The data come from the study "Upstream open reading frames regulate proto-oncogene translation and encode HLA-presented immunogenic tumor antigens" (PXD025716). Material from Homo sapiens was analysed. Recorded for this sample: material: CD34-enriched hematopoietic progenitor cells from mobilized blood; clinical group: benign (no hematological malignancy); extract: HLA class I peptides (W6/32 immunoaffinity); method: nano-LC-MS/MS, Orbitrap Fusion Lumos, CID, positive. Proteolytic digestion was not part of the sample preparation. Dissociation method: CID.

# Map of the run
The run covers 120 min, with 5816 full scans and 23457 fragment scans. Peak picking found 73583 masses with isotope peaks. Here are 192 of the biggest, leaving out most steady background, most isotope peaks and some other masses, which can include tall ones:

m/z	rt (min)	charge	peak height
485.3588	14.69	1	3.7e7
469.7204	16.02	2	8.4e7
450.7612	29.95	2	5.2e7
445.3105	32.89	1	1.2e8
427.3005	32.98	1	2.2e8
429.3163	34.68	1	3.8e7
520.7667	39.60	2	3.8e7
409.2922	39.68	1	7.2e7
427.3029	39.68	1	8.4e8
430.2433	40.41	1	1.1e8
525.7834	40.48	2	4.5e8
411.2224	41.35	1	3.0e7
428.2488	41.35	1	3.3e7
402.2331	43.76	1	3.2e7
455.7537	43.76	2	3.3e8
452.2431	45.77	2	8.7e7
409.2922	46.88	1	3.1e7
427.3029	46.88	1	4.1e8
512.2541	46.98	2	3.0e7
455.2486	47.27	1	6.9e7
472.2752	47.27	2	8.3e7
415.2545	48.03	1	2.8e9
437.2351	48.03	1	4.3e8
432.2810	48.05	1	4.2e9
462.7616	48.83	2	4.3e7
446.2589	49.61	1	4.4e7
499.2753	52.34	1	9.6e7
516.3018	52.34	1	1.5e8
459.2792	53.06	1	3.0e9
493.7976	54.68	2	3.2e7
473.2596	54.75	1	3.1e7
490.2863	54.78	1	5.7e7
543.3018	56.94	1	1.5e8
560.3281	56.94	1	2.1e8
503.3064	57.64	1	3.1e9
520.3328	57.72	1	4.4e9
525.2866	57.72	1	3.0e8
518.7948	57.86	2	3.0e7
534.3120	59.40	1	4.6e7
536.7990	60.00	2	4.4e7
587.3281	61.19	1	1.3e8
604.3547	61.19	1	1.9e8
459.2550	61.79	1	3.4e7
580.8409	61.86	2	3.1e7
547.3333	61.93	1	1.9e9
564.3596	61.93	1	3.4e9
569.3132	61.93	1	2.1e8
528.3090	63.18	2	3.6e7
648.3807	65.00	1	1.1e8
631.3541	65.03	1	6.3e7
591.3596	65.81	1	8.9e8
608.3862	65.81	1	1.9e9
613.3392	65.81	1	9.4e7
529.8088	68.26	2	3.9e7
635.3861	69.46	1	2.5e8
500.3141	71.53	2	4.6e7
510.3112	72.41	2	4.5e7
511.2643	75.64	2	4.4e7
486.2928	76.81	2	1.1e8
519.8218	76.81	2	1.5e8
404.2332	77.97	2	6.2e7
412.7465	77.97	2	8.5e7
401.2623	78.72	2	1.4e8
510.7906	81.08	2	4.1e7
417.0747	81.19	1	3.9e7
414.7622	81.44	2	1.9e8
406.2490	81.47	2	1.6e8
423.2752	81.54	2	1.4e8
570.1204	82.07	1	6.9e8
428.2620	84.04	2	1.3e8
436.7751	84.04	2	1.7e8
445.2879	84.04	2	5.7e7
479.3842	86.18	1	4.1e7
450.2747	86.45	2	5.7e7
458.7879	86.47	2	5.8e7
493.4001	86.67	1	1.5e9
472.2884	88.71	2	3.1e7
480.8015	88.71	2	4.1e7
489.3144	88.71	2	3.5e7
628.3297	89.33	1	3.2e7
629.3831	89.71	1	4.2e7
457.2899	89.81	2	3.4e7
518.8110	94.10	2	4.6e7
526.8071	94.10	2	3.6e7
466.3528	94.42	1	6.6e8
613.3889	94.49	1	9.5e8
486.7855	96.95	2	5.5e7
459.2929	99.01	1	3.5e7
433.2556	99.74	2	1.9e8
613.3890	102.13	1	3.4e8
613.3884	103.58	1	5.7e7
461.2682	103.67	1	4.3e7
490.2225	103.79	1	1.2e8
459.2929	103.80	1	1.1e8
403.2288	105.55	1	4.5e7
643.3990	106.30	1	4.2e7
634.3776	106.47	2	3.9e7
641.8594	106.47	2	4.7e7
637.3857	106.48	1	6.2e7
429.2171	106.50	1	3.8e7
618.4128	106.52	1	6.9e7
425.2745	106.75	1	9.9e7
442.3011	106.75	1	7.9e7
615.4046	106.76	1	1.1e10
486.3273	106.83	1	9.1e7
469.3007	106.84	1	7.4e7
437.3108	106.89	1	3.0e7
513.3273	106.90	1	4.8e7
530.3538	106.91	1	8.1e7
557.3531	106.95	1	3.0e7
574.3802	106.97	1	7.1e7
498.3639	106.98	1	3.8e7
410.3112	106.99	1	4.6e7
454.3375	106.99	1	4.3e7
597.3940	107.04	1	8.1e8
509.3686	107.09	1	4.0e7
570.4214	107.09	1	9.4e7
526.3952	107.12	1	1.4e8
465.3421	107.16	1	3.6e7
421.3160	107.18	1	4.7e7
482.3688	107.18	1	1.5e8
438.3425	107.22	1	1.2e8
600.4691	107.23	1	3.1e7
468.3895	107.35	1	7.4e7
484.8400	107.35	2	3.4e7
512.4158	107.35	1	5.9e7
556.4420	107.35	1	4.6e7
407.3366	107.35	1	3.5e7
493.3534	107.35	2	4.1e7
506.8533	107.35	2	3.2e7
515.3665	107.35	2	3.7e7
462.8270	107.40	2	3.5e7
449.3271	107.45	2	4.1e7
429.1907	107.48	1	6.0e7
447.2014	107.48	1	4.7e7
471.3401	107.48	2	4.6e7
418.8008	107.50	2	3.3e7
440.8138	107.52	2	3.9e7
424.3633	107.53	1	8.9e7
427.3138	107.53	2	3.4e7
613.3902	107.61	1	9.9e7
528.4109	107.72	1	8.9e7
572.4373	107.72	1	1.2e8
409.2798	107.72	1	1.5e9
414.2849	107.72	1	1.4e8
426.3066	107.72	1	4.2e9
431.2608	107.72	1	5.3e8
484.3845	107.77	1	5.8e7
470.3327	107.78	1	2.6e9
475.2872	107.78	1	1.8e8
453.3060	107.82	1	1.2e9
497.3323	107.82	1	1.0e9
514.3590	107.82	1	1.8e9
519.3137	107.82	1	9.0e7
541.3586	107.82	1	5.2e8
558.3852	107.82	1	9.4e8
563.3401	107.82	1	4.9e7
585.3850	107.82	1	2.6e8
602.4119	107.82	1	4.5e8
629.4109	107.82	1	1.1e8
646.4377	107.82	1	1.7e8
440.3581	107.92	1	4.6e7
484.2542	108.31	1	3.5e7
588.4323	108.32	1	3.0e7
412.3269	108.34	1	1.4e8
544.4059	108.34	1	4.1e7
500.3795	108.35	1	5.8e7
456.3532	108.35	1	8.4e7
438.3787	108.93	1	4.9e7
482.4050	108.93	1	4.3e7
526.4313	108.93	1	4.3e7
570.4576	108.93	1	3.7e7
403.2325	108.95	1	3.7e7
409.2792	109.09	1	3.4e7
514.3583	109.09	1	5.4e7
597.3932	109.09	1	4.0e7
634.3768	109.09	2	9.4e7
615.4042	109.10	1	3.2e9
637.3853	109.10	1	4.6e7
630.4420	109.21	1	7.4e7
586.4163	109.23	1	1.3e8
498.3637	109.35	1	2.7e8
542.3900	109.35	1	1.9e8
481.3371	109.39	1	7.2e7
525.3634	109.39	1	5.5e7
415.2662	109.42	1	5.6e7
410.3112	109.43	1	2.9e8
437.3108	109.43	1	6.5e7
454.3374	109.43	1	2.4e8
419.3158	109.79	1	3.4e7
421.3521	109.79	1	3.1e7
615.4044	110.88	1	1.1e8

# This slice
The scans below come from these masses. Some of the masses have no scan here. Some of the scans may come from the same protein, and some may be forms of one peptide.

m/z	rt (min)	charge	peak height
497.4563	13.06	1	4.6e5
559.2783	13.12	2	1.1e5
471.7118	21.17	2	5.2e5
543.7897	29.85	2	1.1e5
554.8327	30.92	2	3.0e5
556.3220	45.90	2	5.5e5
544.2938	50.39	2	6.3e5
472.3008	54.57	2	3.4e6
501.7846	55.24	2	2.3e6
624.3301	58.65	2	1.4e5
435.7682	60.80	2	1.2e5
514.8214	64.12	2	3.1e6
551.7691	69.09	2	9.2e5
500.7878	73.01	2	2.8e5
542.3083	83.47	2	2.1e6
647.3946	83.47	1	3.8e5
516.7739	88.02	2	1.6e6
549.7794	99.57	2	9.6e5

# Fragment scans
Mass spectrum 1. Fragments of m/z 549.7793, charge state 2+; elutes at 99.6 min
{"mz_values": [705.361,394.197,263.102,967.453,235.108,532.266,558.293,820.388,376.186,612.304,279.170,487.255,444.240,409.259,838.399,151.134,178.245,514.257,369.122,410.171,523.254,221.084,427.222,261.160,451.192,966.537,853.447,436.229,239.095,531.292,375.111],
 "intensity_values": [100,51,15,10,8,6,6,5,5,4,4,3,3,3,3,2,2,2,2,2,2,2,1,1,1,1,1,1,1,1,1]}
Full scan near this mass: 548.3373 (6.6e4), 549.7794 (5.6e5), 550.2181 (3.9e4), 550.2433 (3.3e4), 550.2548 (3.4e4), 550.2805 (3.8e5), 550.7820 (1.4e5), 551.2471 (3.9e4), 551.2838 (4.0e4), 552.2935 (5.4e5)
Putative peptide: FLPEAFDFI
Reliability: very high
Matched peaks: y2 279.170 | y3 394.197 | y5 612.304 | y7 838.399 | b2 261.160 | b4 487.255 | b5 558.293 | b6 705.361 | b7 820.388 | b8 967.453 | y3-H2O 376.186 | y4-H2O 523.254 | FD-CO internal 235.108 | FD internal 263.102 | FDF internal 410.171

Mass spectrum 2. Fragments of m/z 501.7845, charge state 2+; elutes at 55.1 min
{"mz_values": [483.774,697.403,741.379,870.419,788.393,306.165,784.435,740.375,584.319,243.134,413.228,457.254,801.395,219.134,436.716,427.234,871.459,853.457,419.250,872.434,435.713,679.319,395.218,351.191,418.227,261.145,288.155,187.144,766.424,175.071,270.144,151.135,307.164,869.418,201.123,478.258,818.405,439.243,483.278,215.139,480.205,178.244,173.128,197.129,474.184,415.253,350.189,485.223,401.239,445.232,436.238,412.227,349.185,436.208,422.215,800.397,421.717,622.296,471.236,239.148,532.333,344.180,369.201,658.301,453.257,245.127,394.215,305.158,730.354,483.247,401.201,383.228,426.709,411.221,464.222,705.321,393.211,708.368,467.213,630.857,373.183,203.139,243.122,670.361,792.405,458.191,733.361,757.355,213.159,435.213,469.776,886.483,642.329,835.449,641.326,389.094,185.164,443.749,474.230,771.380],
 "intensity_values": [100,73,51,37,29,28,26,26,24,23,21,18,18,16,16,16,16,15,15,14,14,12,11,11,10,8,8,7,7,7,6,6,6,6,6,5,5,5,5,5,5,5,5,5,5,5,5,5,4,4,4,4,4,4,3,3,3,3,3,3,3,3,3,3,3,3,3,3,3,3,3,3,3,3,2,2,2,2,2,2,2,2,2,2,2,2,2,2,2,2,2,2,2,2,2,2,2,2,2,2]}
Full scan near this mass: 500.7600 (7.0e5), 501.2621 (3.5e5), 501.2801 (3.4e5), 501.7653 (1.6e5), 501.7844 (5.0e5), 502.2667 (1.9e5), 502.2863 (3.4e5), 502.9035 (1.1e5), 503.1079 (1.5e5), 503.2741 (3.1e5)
Putative peptide: VHAYIISSL
Reliability: very high
Matched peaks: y2 219.134 | y3 306.165 | y4 419.250 | y5 532.333 | b4 471.236 | b5 584.319 | b6 697.403 | b7 784.435 | b8 871.459 | b8^2 436.238 | y2-H2O 201.123 | y3-H2O 288.155 | y4-H2O 401.239 | b8-H2O 853.457 | b8-H2O^2 427.234

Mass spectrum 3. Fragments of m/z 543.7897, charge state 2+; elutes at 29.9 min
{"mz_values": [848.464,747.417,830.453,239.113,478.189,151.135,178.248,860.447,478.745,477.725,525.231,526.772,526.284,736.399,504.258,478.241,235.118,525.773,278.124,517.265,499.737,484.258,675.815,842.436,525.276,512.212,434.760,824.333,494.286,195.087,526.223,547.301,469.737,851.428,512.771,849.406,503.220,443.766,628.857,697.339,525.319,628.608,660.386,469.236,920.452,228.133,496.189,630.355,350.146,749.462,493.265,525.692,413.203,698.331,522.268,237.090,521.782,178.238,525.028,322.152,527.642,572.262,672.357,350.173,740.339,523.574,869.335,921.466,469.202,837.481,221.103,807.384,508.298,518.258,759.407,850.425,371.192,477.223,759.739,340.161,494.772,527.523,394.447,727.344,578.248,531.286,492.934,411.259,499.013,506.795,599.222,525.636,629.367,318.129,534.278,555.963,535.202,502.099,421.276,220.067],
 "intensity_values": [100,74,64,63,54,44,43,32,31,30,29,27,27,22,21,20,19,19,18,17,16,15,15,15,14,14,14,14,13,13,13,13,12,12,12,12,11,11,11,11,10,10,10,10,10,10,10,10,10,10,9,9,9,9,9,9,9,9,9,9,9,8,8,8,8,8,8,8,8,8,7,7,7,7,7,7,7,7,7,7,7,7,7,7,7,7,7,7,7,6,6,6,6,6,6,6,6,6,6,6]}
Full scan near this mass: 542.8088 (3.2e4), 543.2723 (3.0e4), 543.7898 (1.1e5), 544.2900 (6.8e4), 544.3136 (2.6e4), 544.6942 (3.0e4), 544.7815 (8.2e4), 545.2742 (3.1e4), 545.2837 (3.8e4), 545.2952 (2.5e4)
Putative peptide: THTSLMQRL
Reliability: very high
Matched peaks: y4 547.301 | y5 660.386 | y6 747.417 | y7 848.464 | y8^2 493.265 | b2 239.113 | b3 340.161 | b8^2 478.241 | y7-H2O 830.453 | y8-H2O^2 484.258 | b2-H2O 221.103 | b3-H2O 322.152 | b5-H2O 522.268 | b8-H2O^2 469.236

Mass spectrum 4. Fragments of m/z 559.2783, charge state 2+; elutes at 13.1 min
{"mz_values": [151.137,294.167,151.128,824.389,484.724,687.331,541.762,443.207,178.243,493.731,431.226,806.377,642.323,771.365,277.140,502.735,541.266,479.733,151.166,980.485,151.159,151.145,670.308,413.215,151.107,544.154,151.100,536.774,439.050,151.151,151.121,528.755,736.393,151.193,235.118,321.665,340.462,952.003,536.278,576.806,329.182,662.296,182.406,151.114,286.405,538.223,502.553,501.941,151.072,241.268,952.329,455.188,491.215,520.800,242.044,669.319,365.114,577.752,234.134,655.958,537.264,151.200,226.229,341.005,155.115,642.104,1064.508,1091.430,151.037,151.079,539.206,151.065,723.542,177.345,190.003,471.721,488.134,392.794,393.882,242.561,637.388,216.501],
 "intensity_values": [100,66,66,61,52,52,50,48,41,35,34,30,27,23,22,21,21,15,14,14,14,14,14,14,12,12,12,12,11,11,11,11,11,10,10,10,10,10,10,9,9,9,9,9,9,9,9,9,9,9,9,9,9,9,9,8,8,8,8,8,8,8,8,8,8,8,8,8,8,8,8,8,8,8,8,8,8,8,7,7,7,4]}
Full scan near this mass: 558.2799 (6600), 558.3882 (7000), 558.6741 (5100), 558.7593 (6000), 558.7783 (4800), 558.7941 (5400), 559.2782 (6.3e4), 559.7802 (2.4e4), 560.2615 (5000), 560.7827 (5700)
Putative peptide: HRHPNENTL
Reliability: very high
Matched peaks: y6 687.331 | y7 824.389 | y8 980.485 | b2 294.167 | b3 431.226 | b5 642.323 | b5^2 321.665 | b6 771.365 | b7^2 443.207 | b8^2 493.731 | y3-H2O 329.182 | y6-H2O 669.319 | y6-NH3 670.308 | y7-H2O 806.377 | b2-NH3 277.140 | b3-H2O 413.215 | b8-H2O^2 484.724 | PNEN internal 455.188

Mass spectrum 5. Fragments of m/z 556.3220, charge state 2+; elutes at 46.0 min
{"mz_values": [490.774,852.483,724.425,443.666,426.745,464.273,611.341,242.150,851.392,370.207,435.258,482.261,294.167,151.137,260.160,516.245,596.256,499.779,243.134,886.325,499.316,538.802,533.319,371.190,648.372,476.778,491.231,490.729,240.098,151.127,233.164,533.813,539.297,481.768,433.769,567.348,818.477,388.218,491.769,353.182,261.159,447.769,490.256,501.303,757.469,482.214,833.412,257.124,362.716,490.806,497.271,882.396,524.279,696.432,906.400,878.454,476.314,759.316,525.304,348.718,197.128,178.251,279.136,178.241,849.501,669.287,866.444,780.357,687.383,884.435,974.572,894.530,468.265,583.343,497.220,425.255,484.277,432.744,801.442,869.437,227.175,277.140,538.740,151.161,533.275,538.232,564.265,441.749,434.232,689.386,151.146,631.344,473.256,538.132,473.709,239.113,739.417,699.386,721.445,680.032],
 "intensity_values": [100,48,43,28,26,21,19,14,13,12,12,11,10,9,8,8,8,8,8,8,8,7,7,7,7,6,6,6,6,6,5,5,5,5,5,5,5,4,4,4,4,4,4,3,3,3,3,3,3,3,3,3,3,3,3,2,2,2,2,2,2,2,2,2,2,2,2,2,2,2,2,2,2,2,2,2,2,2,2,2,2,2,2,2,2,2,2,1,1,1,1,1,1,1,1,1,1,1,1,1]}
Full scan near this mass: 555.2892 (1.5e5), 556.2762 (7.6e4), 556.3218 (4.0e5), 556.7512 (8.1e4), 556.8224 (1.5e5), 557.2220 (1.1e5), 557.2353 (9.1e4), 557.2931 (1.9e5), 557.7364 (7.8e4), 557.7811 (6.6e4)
Putative peptide: HRGLFIQQL
Reliability: very high
Matched peaks: y2 260.160 | y3 388.218 | y4 501.303 | y5 648.372 | y7 818.477 | y8 974.572 | b2 294.167 | b4 464.273 | b5 611.341 | b6 724.425 | b6^2 362.716 | b7 852.483 | b7^2 426.745 | b8^2 490.774 | y2-H2O 242.150 | y2-NH3 243.134 | y3-H2O 370.207 | y3-NH3 371.190 | y4-NH3 484.277 | y5-NH3 631.344 | y7-NH3 801.442 | b2-NH3 277.140 | b8-H2O^2 481.768 | b8-NH3^2 482.261 | a5 583.343 | a6 696.432 | LF-CO internal 233.164 | QQ internal 257.124 | LF internal 261.159

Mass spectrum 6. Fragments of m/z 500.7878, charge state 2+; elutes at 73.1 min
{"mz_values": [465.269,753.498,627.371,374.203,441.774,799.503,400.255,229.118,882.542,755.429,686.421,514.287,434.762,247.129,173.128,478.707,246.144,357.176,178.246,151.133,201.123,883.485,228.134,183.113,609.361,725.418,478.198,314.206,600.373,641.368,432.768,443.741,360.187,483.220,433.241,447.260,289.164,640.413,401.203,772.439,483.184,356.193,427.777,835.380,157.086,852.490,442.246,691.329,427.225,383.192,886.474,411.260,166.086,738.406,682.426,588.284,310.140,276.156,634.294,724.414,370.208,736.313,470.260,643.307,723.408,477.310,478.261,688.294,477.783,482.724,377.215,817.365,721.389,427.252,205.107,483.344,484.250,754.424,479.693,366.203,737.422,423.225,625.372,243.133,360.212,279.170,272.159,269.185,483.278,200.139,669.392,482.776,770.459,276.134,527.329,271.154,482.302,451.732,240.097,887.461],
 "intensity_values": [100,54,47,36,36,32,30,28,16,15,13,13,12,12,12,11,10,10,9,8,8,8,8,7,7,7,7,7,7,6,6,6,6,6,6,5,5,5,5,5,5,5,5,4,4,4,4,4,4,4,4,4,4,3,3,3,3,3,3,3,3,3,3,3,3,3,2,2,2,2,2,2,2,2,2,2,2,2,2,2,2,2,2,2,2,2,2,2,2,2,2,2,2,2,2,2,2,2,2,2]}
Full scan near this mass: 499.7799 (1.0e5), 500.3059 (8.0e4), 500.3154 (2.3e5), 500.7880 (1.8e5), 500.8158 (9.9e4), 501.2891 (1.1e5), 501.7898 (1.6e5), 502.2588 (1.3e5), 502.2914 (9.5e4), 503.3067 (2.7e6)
Putative peptide: ALSELLQQV
Reliability: very high
Matched peaks: y2 246.144 | y3 374.203 | y5 600.373 | b3 272.159 | b4 401.203 | b5 514.287 | b6 627.371 | b7 755.429 | b8 883.485 | y2-H2O 228.134 | y2-NH3 229.118 | y3-H2O 356.193 | y3-NH3 357.176 | y4-NH3 470.260 | b4-H2O 383.192 | b6-H2O 609.361 | b7-H2O 737.422 | b7-NH3 738.406 | LQQ internal 370.208
Probably mixed in: SIIGRLLEV [z=2] - b2 201.123 | y2 247.129 | b3 314.206 | y3 360.212 | b5 527.329 | b6 640.413 | y6 686.421 | b7 753.498 | y7 799.503 | b8 882.542

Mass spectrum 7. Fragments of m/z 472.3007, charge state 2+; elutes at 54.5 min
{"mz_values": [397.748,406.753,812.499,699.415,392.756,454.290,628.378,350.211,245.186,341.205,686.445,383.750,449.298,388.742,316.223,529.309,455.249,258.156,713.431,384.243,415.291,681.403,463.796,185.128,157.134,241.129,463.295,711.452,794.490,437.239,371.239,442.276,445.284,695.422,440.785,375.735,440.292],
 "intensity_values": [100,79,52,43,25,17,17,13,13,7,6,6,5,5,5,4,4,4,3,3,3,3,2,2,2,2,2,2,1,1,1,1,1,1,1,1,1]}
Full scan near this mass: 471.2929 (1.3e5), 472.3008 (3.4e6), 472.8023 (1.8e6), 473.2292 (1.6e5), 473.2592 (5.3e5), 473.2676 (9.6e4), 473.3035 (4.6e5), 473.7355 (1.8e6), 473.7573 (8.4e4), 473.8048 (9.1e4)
Putative peptide: TRLGTVALL
Reliability: very high
Matched peaks: y2 245.186 | y3 316.223 | y4 415.291 | y7 686.445 | b2 258.156 | b3 371.239 | b5 529.309 | b6 628.378 | b7 699.415 | b7^2 350.211 | b8 812.499 | b8^2 406.753 | b2-NH3 241.129 | b7-H2O 681.403 | b7-H2O^2 341.205 | b8-H2O 794.490 | b8-H2O^2 397.748 | parent-H2O^2 463.295 | AL-CO internal 157.134 | AL internal 185.128

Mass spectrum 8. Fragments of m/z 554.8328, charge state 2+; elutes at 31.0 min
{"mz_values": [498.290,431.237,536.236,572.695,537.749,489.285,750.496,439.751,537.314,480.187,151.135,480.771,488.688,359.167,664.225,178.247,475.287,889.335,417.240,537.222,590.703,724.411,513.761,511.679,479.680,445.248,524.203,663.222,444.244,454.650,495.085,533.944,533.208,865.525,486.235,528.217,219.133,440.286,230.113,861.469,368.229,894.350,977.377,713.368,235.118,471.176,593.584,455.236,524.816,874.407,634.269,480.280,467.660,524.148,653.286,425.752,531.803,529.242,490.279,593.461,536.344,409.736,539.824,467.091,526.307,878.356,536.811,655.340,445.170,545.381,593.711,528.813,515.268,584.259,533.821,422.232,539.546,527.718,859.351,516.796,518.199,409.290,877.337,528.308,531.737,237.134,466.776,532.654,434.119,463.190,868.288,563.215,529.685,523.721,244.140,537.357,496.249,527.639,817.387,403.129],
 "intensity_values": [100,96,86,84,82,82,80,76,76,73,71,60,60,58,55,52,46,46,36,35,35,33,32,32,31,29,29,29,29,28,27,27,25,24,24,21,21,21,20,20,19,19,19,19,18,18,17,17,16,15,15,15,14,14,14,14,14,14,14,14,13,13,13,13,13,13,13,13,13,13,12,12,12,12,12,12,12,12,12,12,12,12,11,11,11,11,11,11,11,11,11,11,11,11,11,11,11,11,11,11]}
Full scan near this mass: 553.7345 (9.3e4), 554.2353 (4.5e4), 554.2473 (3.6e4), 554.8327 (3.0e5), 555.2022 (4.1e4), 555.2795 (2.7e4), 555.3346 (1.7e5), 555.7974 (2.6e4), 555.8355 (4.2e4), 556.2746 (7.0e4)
Putative peptide: SRDRLIHVL
Reliability: very high
Matched peaks: y3 368.229 | y6 750.496 | y7 865.525 | b2 244.140 | b3 359.167 | b4 515.268 | b7^2 439.751 | b8^2 489.285 | b6-NH3 724.411 | b7-NH3 861.469 | b7-NH3^2 431.237 | b8-H2O^2 480.280 | b8-NH3^2 480.771

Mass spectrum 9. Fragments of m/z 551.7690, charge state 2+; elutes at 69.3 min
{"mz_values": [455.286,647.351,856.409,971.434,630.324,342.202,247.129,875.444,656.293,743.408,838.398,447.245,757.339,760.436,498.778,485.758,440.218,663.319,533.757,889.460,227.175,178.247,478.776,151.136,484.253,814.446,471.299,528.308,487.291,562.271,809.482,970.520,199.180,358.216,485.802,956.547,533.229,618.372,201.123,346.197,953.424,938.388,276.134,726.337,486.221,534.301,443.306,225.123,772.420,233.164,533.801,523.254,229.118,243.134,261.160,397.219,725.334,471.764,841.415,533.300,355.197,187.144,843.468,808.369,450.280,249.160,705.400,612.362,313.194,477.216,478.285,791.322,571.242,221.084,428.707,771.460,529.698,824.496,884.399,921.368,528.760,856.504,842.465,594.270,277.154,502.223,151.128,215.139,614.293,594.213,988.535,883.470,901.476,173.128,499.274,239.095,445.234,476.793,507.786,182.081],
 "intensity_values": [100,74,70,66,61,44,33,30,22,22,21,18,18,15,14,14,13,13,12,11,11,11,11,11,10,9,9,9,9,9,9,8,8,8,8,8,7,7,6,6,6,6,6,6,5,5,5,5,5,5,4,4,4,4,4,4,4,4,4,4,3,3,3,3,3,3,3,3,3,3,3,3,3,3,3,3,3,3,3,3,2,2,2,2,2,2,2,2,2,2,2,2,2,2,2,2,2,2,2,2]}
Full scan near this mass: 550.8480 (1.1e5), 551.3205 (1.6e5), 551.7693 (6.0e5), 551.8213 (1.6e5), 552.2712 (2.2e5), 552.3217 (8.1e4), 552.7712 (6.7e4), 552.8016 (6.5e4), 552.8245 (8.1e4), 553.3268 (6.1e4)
Putative peptide: YLYTDTVDL
Reliability: very high
Matched peaks: y2 247.129 | y3 346.197 | y4 447.245 | y5 562.271 | y6 663.319 | b2 277.154 | b3 440.218 | b5 656.293 | b6 757.339 | b7 856.409 | b8 971.434 | y2-H2O 229.118 | y7-H2O 808.369 | b4-H2O 523.254 | b7-H2O 838.398 | b8-H2O 953.424 | a2 249.160
Probably mixed in: LLMIFSHQL [z=2] - b2 227.175 | b3 358.216 | y3 397.219 | b4 471.299 | y4 484.253 | b5 618.372 | b6 705.400 | b7 842.465 | y7 875.444 | b8 970.520

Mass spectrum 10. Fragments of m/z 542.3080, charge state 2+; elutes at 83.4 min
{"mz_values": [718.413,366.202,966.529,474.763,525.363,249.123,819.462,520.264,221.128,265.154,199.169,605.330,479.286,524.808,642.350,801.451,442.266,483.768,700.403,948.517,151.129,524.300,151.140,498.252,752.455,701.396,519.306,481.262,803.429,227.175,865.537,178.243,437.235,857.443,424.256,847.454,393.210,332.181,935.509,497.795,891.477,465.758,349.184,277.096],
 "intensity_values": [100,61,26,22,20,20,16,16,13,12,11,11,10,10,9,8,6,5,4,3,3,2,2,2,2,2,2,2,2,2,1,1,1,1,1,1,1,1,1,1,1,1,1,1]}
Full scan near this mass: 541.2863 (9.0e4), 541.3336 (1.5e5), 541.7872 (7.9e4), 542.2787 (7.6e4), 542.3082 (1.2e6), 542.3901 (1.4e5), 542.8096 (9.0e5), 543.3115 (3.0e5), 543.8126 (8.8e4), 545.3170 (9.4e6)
Putative peptide: ILSQYITFV
Reliability: very high
Matched peaks: y2 265.154 | y3 366.202 | y4 479.286 | y5 642.350 | y7 857.443 | b2 227.175 | b4 442.266 | b5 605.330 | b6 718.413 | b7 819.462 | b8 966.529 | b4-H2O 424.256 | b6-H2O 700.403 | b7-H2O 801.451 | b8-H2O 948.517 | TF-CO internal 221.128 | TF internal 249.123

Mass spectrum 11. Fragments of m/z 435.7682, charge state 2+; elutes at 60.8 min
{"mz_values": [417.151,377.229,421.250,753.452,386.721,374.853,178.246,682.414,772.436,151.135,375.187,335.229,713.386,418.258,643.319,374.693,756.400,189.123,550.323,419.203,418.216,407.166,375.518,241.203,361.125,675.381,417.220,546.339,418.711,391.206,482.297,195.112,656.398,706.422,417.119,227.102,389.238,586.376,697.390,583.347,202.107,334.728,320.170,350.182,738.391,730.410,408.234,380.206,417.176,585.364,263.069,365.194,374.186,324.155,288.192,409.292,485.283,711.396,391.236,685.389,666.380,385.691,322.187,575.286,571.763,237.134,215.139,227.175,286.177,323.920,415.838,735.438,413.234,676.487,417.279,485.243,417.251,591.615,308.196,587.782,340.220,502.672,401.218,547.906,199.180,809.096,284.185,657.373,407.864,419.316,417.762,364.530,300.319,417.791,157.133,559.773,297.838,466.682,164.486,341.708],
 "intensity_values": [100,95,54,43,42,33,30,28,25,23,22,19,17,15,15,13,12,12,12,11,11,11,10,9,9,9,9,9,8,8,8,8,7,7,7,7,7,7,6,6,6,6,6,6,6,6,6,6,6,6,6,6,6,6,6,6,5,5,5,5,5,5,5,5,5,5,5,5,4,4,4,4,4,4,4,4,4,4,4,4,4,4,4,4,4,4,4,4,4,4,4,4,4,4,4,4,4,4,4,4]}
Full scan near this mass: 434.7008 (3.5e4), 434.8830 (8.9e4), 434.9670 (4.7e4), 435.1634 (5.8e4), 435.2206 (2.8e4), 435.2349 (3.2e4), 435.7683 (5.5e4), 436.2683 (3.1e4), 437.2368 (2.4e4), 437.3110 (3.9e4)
Putative peptide: TIAPVTVAV
Reliability: high
Matched peaks: y2 189.123 | y3 288.192 | y4 389.238 | y6 585.364 | y7 656.398 | b2 215.139 | b3 286.177 | b5 482.297 | b6 583.347 | b7 682.414 | b8 753.452 | b8-H2O 735.438

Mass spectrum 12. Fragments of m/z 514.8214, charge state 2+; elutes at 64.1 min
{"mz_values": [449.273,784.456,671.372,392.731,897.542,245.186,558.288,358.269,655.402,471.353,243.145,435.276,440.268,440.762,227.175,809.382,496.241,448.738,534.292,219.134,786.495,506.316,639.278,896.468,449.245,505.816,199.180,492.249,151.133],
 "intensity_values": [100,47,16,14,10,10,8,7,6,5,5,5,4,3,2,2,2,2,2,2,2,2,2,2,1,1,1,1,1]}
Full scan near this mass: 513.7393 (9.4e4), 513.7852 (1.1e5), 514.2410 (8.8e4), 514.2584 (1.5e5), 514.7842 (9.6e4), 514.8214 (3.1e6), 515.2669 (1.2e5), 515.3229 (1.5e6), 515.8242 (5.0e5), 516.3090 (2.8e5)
Putative peptide: NKTDVILIL
Reliability: very high
Matched peaks: y2 245.186 | y3 358.269 | y4 471.353 | y7 786.495 | b2 243.145 | b5 558.288 | b6 671.372 | b7 784.456 | b7^2 392.731 | b8 897.542 | b8^2 449.273 | y2-H2O 227.175 | b8-H2O^2 440.268 | b8-NH3^2 440.762 | parent-H2O^2 505.816 | parent-H2O^2 M+1 506.316

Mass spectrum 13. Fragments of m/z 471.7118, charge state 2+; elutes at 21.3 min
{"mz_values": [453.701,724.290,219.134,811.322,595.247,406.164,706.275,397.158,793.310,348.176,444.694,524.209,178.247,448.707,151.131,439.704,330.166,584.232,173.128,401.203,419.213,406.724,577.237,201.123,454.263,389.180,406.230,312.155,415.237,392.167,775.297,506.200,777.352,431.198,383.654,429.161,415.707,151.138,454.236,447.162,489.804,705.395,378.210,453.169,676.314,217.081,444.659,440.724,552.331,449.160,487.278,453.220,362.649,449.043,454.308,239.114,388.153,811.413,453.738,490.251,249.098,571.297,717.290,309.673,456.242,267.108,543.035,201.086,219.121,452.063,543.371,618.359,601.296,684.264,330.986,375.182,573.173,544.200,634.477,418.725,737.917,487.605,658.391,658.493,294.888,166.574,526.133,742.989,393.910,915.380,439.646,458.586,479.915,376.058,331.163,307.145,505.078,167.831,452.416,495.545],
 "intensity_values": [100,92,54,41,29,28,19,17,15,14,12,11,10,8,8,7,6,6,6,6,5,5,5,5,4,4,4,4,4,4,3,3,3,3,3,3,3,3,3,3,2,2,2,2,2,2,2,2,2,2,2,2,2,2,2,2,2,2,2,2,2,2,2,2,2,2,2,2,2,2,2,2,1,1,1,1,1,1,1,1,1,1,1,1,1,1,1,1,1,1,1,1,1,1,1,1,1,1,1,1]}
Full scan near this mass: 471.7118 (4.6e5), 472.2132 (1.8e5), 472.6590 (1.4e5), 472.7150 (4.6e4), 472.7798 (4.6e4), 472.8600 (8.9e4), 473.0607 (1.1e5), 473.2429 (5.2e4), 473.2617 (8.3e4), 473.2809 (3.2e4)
Putative peptide: EHDAAAESL
Reliability: very high
Matched peaks: y2 219.134 | y3 348.176 | y4 419.213 | y5 490.251 | y7 676.314 | b2 267.108 | b4 453.169 | b5 524.209 | b6 595.247 | b7 724.290 | b7^2 362.649 | b8 811.322 | b8^2 406.164 | y2-H2O 201.123 | y3-H2O 330.166 | y4-H2O 401.203 | b2-H2O 249.098 | b5-H2O 506.200 | b6-H2O 577.237 | b7-H2O 706.275 | b8-H2O 793.310 | b8-H2O^2 397.158 | a2 239.114 | AE internal 201.086 | ES internal 217.081

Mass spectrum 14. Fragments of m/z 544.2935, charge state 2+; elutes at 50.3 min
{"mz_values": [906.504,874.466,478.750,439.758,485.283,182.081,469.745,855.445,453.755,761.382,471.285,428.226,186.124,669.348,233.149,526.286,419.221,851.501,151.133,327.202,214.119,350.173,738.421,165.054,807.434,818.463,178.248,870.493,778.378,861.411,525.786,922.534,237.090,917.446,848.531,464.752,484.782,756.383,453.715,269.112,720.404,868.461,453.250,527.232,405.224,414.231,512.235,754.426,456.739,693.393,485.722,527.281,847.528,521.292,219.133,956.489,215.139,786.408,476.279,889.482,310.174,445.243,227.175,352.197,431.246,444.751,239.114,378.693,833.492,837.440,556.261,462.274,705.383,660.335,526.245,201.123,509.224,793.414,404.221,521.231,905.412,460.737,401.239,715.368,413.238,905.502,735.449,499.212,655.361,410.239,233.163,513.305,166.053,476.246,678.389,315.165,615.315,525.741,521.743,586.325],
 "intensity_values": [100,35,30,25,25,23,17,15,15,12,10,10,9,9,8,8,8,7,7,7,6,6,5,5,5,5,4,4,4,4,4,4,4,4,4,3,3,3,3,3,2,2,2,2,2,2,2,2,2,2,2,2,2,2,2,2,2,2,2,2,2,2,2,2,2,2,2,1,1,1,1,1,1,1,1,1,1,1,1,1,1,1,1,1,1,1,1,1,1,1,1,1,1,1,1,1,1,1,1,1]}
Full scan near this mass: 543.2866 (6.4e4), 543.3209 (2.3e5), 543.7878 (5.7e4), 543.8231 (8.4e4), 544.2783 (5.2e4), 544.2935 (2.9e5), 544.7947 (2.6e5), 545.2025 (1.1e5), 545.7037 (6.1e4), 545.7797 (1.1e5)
Putative peptide: NVITLHEVY
Reliability: very high
Matched peaks: y1 182.081 | y5 660.335 | y6 761.382 | y7 874.466 | b2 214.119 | b3 327.202 | b6 678.389 | b7 807.434 | b7^2 404.221 | b8 906.504 | b8^2 453.755 | b3-NH3 310.174 | b4-H2O 410.239 | b8-NH3 889.482 | b8-H2O^2 444.751 | b8-NH3^2 445.243 | a2 186.124 | IT internal 215.139 | TLH internal 352.197

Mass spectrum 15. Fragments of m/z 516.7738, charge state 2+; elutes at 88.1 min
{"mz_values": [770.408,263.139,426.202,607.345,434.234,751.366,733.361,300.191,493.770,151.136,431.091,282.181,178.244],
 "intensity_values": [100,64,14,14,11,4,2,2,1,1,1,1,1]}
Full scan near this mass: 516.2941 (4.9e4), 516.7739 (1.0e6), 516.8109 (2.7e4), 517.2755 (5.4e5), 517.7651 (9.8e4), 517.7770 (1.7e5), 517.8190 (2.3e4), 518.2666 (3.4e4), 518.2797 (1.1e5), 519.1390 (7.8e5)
Putative peptide: APLPDLYPF
Reliability: high
Matched peaks: y2 263.139 | y3 426.202 | y6 751.366 | b3 282.181 | b6 607.345 | b7 770.408 | y6-H2O 733.361

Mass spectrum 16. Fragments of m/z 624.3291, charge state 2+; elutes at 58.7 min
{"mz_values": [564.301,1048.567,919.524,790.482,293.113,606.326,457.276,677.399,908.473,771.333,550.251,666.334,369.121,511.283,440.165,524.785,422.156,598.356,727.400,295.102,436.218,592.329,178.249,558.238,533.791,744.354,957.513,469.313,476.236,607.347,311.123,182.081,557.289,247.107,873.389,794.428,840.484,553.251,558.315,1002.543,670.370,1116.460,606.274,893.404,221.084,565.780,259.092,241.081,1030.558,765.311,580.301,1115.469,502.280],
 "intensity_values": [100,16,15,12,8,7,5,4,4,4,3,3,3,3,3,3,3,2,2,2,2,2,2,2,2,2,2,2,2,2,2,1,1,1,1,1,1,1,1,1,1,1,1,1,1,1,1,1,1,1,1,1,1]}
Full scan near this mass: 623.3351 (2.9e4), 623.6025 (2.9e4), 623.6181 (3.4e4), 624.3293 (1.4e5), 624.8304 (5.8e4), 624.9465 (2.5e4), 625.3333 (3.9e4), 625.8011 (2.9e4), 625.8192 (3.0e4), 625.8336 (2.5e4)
Putative peptide: EPLGGKLLEEY
Reliability: very high
Matched peaks: y1 182.081 | y2 311.123 | y3 440.165 | y4 553.251 | y5 666.334 | y6 794.428 | y8 908.473 | y9^2 511.283 | b10^2 533.791 | y2-H2O 293.113 | y3-H2O 422.156 | y9-H2O^2 502.280 | b5-H2O 436.218 | b7-H2O 677.399 | b8-H2O 790.482 | b9-H2O 919.524 | b10-H2O 1048.567 | b10-H2O^2 524.785

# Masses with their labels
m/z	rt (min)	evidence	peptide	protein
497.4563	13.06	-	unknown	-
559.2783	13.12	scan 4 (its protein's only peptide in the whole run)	HRHPNENTL	REV3L (rests on one peptide)
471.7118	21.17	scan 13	EHDAAAESL	SIKE1
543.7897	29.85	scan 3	THTSLMQRL	UBR5
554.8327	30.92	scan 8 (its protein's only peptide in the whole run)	SRDRLIHVL	MAPKBP1 (or a close relative) (rests on one peptide)
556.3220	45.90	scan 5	HRGLFIQQL	DAPK1
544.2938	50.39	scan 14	NVITLHEVY	DAPK1
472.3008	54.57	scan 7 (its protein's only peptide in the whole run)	TRLGTVALL	REX1BD (rests on one peptide)
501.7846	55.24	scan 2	VHAYIISSL	EHD1 (or a close relative)
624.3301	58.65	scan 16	EPLGGKLLEEY	NIT1
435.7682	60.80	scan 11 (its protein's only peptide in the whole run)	TIAPVTVAV	SP4 (rests on one peptide)
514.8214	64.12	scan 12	NKTDVILIL	DAPK1
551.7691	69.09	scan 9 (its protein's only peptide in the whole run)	YLYTDTVDL	RCBTB1 (rests on one peptide)
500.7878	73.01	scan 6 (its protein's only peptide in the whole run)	ALSELLQQV	URB2 (rests on one peptide)
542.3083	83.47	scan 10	ILSQYITFV	UCK2
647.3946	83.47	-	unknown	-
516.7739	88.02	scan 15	APLPDLYPF	DDX17
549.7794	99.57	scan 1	FLPEAFDFI	NIT1

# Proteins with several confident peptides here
- Scans 1 and 16: 2 peptides of Deaminated glutathione amidase (NIT1, Q86X76). These scans cover residues 83-91 and 103-113 of its 327 residues.
- Scans 5, 12 and 14: 3 peptides of Death-associated protein kinase 1 (DAPK1, P53355). These scans cover residues 75-83, 85-93 and 670-678 of its 1430 residues.